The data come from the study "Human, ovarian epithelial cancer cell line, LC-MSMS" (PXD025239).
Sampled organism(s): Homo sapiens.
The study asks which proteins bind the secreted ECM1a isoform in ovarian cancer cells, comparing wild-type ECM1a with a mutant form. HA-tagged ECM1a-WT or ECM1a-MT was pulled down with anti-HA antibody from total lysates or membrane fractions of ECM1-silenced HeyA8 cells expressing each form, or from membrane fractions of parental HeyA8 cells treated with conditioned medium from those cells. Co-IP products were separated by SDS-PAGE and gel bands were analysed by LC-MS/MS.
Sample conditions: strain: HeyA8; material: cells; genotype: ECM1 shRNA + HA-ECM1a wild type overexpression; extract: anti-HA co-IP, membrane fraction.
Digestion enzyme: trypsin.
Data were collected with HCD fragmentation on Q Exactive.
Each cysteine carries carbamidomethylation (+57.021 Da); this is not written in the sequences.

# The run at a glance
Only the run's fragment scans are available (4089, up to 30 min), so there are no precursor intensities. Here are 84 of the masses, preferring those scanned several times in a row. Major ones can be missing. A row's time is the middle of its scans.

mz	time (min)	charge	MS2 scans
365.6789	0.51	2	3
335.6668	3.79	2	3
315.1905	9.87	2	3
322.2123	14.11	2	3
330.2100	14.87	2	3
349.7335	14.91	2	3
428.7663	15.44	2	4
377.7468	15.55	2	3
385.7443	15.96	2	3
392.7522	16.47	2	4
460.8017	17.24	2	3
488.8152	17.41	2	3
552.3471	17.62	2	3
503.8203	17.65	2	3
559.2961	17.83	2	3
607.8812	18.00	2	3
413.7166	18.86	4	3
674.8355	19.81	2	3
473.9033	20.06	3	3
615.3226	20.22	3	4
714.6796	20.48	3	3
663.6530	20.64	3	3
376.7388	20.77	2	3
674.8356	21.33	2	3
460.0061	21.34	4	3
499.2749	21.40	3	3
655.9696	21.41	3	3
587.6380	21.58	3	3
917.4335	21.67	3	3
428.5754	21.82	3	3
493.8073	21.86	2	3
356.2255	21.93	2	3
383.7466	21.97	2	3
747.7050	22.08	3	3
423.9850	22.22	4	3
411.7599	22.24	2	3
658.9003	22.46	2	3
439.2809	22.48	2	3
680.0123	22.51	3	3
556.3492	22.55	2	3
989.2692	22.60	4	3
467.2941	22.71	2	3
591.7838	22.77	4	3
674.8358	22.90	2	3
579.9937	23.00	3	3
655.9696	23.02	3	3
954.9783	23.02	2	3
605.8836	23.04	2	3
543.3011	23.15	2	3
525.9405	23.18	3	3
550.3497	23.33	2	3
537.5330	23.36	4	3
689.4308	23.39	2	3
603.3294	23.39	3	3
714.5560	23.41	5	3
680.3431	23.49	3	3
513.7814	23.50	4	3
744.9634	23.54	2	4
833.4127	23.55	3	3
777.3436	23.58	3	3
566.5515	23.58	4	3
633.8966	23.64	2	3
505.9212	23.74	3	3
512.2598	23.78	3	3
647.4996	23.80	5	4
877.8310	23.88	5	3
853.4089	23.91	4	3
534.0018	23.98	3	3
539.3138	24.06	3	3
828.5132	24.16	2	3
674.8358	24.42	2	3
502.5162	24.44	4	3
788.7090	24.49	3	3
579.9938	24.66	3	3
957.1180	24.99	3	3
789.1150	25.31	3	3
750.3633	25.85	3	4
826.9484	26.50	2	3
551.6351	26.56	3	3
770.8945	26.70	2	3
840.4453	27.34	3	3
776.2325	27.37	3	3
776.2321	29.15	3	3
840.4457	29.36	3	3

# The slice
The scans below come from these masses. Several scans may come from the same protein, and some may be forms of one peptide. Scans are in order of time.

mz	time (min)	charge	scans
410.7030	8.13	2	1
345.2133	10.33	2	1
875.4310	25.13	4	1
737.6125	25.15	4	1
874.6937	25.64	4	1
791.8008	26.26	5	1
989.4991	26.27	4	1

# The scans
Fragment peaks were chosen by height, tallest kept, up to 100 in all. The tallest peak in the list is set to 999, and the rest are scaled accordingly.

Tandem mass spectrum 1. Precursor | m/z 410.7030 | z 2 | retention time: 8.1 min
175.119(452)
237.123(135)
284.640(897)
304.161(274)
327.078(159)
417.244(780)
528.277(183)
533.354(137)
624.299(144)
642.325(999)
Marked peaks: y1 at 175.119, y2 at 304.161, y3 at 417.244, y4-NH3 at 528.277
Suggested sequence: MSGQLER
Match confidence: highly likely
Protein: Transmembrane protein 120B (TMEM120B, A0PK00)

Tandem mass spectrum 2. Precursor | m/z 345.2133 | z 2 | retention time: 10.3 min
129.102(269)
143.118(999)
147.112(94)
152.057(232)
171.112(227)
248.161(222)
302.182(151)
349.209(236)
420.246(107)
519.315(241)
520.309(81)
Marked peaks: y1 at 147.112, y2 at 248.161, y3 at 349.209, y4 at 420.246, y5 at 519.315, b2 at 171.112, y1-H2O at 129.102, a2 at 143.118
Suggested sequence: GIVATTK
Match confidence: almost certain
Protein: Breast cancer anti-estrogen resistance protein 1 (BCAR1, P56945)

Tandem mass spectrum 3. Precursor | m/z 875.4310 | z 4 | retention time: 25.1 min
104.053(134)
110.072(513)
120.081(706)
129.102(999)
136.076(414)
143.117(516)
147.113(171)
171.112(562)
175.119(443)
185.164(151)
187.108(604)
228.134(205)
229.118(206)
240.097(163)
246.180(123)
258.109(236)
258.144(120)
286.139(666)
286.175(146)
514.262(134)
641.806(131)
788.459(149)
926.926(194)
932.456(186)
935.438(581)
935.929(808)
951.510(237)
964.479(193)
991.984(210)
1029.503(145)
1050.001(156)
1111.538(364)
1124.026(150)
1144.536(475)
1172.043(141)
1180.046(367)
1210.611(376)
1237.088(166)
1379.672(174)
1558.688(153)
Marked peaks: y1 at 175.119, y7 at 932.456, y9 at 1144.536, y16²⁺ at 935.438, y17²⁺ at 991.984, y21²⁺ at 1237.088, y24²⁺ at 1379.672, b2 at 171.112, b3 at 286.139, y16-NH3²⁺ at 926.926, a2 at 143.117, a3 at 258.144, internal-VS at 187.108, internal-QV at 228.134, internal-ID at 229.118, internal-EQ-H2O at 240.097, internal-EQ at 258.109, internal-VSV at 286.175, imm. H at 110.072, imm. F at 120.081, imm. Y at 136.076
Suggested sequence: GIDVEQVSVVIN[+0.9840]FDLPVDKDGNPDNETYLHR
Match confidence: about even
Close rivals: GIDVEQVSVVINFDLPVDKDGN[+0.9840]PDNETYLHR - less likely; GIDVEQ[+0.9840]VSVVINFDLPVDKDGNPDNETYLHR - less likely
Too few site-determining ions to place the modification firmly.
Protein: ATP-dependent RNA helicase DDX19A (DDX19A, Q9NUU7) (or a close relative), if the peptide is right

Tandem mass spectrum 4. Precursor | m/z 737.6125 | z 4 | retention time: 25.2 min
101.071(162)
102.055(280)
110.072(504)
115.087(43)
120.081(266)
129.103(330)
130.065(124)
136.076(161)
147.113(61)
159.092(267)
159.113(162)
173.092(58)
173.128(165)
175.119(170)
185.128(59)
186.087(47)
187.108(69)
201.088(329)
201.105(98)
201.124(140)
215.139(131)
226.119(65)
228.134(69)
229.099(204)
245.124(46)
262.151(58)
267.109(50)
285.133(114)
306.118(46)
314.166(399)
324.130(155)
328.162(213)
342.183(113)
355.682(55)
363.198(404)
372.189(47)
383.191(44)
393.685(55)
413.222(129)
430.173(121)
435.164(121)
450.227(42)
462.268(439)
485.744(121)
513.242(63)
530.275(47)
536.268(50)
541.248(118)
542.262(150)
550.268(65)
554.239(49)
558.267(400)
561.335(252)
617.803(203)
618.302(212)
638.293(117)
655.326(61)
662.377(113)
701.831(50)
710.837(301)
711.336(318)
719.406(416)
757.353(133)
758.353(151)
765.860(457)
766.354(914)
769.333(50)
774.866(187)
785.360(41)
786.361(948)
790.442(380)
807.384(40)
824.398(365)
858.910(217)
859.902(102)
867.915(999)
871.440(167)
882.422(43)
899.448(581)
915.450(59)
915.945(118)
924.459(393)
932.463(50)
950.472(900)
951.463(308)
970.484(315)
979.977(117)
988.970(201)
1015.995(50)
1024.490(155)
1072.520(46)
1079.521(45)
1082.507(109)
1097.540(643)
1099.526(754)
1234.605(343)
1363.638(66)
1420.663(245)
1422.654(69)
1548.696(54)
Marked peaks: none made
Suggested sequence: no peptide assigned

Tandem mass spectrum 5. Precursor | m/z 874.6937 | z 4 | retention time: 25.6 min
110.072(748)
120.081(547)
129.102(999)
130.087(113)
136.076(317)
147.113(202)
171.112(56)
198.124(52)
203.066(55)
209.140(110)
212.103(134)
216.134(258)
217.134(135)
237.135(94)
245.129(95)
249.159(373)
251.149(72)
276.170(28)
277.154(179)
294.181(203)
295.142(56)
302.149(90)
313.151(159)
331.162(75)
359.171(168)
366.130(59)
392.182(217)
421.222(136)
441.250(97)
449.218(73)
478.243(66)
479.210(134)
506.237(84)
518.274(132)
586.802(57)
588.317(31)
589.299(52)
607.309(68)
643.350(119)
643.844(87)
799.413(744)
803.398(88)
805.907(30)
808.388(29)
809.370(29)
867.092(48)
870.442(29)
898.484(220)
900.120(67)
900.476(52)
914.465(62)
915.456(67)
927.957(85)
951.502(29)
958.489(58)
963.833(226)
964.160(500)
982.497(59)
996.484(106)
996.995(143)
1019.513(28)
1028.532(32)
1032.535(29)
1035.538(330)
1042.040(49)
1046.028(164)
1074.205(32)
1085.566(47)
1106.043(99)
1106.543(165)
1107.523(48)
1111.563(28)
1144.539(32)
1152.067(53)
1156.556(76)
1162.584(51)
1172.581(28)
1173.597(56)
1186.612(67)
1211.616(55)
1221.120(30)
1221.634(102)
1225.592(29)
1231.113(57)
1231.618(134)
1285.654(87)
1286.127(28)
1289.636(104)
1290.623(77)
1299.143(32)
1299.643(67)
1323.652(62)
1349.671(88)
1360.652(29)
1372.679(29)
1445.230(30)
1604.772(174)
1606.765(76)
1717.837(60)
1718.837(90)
Marked peaks: none made
Suggested sequence: no peptide assigned

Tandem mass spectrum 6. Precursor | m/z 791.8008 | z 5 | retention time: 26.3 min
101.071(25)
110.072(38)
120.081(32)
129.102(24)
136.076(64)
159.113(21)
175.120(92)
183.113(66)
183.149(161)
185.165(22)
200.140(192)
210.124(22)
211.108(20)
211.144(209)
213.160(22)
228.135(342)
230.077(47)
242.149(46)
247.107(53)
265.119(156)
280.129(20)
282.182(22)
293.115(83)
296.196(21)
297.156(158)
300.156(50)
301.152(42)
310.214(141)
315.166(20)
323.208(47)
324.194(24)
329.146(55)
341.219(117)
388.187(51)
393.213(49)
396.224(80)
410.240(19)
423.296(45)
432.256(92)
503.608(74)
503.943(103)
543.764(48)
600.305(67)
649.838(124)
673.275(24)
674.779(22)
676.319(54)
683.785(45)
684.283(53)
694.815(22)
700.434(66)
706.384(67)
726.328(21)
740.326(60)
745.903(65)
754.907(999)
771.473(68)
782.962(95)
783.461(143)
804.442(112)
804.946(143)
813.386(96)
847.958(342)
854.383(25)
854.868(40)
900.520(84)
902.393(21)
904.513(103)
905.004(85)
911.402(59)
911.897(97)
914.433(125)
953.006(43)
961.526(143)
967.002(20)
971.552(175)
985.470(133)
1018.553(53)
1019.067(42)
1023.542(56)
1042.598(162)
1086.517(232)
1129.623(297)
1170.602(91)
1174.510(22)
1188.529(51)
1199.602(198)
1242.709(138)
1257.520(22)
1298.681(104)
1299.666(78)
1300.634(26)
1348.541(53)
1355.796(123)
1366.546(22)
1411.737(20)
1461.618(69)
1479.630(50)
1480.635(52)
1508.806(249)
Marked peaks: y1 at 175.120, y3 at 432.256, y5 at 676.319, y6 at 813.386, y7 at 914.433, y8 at 985.470, y9 at 1086.517, y9²⁺ at 543.764, y10 at 1199.602, y10²⁺ at 600.305, y11 at 1298.681, y11²⁺ at 649.838, y12 at 1411.737, y12²⁺ at 706.384, y13 at 1508.806, y13²⁺ at 754.907, y13³⁺ at 503.608, y14²⁺ at 804.442, y15²⁺ at 847.958, y16²⁺ at 904.513, y17²⁺ at 961.526, b2 at 293.115, b10 at 1366.546, b10²⁺ at 683.785, b11 at 1479.630, b11²⁺ at 740.326, b13²⁺ at 854.383, b15²⁺ at 911.402, y13-H2O²⁺ at 745.903, y17-NH3²⁺ at 953.006, b3-H2O at 388.187, b9-H2O at 1188.529, b10-H2O at 1348.541, b10-H2O²⁺ at 674.779, b11-H2O at 1461.618, b15-H2O²⁺ at 902.393, a2 at 265.119, internal-PI-CO at 183.149, internal-VI-CO at 185.165, internal-IN-CO at 200.140, internal-PI at 211.144, internal-VI at 213.160, internal-IN at 228.135, internal-DGG at 230.077, internal-LQ at 242.149, internal-NLS-H2O at 297.156, internal-VPI at 310.214, internal-NLS at 315.166, internal-DGGV at 329.146, internal-INL at 341.219, internal-PIVL at 423.296, imm. Q at 101.071, imm. H at 110.072, imm. F at 120.081, imm. Y at 136.076, y13³⁺ isotope at 503.943, b10²⁺ isotope at 684.283, y14²⁺ isotope at 804.946, b15²⁺ isotope at 911.897, b11 isotope at 1480.635
Suggested sequence: EYLQCLHFDCLLDGGVINLSVPIVLTATHEDKER
Match confidence: almost certain
Protein: Bifunctional 3'-phosphoadenosine 5'-phosphosulfate synthase 1 (PAPSS1, O43252)

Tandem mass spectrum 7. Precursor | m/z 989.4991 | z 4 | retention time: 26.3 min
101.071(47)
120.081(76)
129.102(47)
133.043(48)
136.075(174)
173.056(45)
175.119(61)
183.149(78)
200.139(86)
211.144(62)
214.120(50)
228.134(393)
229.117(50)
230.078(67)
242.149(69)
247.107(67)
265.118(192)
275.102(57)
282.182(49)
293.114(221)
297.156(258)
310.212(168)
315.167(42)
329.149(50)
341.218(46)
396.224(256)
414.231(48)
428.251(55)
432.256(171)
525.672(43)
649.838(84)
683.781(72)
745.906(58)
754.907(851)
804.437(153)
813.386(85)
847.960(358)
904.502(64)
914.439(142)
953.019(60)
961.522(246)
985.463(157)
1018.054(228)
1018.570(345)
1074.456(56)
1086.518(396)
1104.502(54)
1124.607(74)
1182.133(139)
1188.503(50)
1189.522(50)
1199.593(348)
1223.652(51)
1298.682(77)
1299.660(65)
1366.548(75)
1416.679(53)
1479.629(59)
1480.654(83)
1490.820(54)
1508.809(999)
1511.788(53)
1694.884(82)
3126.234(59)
The same neutral mass as scan 6, at another charge and at about the same time. Recurring here: that scan's y11, y11²⁺, y13, y13²⁺, y14²⁺, y15²⁺, y16²⁺ and y17²⁺.
Marked peaks: y1 at 175.119, y3 at 432.256, y6 at 813.386, y7 at 914.439, y8 at 985.463, y9 at 1086.518, y10 at 1199.593, y11 at 1298.682, y11²⁺ at 649.838, y13 at 1508.809, y13²⁺ at 754.907, y14²⁺ at 804.437, y15 at 1694.884, y15²⁺ at 847.960, y16²⁺ at 904.502, y17²⁺ at 961.522, y18²⁺ at 1018.054, y21²⁺ at 1124.607, y22²⁺ at 1182.133, b2 at 293.114, b10 at 1366.548, b10²⁺ at 683.781, b11 at 1479.629, y13-H2O at 1490.820, y13-H2O²⁺ at 745.906, y17-NH3²⁺ at 953.019, b2-H2O at 275.102, b8-NH3 at 1074.456, b9-H2O at 1188.503, a2 at 265.118, internal-DG at 173.056, internal-PI-CO at 183.149, internal-IN-CO at 200.139, internal-PI at 211.144, internal-GGV at 214.120, internal-IN at 228.134, internal-LD at 229.117, internal-DGG at 230.078, internal-LQ at 242.149, internal-NLS-H2O at 297.156, internal-VPI at 310.212, internal-NLS at 315.167, internal-INL at 341.218, internal-INLS at 428.251, imm. Q at 101.071, imm. F at 120.081, imm. C(cam) at 133.043, imm. Y at 136.075
Suggested sequence: EYLQCLHFDCLLDGGVINLSVPIVLTATHEDKER
Match confidence: almost certain
Protein: Bifunctional 3'-phosphoadenosine 5'-phosphosulfate synthase 1 (PAPSS1, O43252)

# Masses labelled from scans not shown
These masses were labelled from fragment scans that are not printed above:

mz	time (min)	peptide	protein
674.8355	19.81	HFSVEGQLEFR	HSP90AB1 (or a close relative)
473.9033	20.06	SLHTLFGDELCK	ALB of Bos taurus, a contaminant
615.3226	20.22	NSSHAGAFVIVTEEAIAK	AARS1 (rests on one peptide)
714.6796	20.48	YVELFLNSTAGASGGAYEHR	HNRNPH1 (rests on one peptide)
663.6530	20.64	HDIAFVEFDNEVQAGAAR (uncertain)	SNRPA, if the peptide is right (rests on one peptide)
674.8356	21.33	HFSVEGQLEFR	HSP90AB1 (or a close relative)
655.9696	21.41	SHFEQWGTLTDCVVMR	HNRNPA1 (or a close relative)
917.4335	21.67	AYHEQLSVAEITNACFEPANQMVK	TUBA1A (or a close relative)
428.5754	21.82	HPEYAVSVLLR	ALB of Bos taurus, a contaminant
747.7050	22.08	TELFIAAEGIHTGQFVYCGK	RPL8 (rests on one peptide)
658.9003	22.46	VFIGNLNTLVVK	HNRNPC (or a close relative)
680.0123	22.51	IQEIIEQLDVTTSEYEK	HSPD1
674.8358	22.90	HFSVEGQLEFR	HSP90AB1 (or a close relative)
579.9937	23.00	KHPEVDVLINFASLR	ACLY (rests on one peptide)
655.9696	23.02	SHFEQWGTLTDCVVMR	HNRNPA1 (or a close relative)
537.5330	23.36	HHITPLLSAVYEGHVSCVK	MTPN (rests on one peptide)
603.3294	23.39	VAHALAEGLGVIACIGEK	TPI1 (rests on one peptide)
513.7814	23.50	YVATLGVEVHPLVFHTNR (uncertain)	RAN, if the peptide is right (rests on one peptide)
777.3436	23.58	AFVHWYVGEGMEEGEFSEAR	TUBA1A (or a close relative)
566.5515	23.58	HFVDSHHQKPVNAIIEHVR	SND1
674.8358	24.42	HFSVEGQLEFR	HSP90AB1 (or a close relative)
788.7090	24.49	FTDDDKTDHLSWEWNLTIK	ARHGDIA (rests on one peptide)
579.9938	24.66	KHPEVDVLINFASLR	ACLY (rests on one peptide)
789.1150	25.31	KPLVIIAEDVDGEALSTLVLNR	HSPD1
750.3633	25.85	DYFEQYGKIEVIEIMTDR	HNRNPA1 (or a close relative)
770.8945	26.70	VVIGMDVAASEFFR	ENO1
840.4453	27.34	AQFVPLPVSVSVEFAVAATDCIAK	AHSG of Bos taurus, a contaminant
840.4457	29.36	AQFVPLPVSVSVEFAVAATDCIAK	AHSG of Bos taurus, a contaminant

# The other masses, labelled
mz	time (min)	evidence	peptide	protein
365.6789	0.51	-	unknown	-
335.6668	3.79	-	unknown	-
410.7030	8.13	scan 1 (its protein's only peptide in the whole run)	MSGQLER	TMEM120B (rests on one peptide)
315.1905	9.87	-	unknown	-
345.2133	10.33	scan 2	GIVATTK	BCAR1
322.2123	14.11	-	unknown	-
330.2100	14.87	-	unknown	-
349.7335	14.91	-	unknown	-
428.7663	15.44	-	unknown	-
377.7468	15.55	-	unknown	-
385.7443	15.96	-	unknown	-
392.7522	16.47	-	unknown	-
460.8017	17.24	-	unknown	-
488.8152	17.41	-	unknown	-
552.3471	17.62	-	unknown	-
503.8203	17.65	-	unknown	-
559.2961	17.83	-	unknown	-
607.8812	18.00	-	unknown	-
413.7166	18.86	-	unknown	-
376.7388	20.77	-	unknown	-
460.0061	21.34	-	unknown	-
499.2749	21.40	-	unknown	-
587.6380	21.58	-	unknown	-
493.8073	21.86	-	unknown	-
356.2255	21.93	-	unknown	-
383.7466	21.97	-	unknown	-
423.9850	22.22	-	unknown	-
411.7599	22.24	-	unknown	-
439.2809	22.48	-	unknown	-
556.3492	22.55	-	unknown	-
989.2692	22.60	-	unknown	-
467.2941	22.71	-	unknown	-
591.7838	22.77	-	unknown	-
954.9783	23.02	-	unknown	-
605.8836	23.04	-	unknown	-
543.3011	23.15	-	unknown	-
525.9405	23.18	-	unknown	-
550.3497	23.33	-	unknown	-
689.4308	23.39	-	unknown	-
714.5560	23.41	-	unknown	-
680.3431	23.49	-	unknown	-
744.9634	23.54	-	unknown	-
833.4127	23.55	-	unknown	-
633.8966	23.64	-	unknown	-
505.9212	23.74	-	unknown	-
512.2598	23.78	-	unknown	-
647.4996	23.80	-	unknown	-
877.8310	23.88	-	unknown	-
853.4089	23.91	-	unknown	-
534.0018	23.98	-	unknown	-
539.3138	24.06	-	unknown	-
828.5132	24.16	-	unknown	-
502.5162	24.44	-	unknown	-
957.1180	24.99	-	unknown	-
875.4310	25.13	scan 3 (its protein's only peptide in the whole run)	GIDVEQVSVVIN[+0.9840]FDLPVDKDGNPDNETYLHR (only a guess)	DDX19A (or a close relative), if the peptide is right (rests on one peptide)
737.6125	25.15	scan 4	unknown	-
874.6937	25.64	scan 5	unknown	-
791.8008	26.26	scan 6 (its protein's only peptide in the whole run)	EYLQCLHFDCLLDGGVINLSVPIVLTATHEDKER	PAPSS1 (rests on one peptide)
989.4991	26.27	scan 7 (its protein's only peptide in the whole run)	EYLQCLHFDCLLDGGVINLSVPIVLTATHEDKER	PAPSS1 (rests on one peptide)
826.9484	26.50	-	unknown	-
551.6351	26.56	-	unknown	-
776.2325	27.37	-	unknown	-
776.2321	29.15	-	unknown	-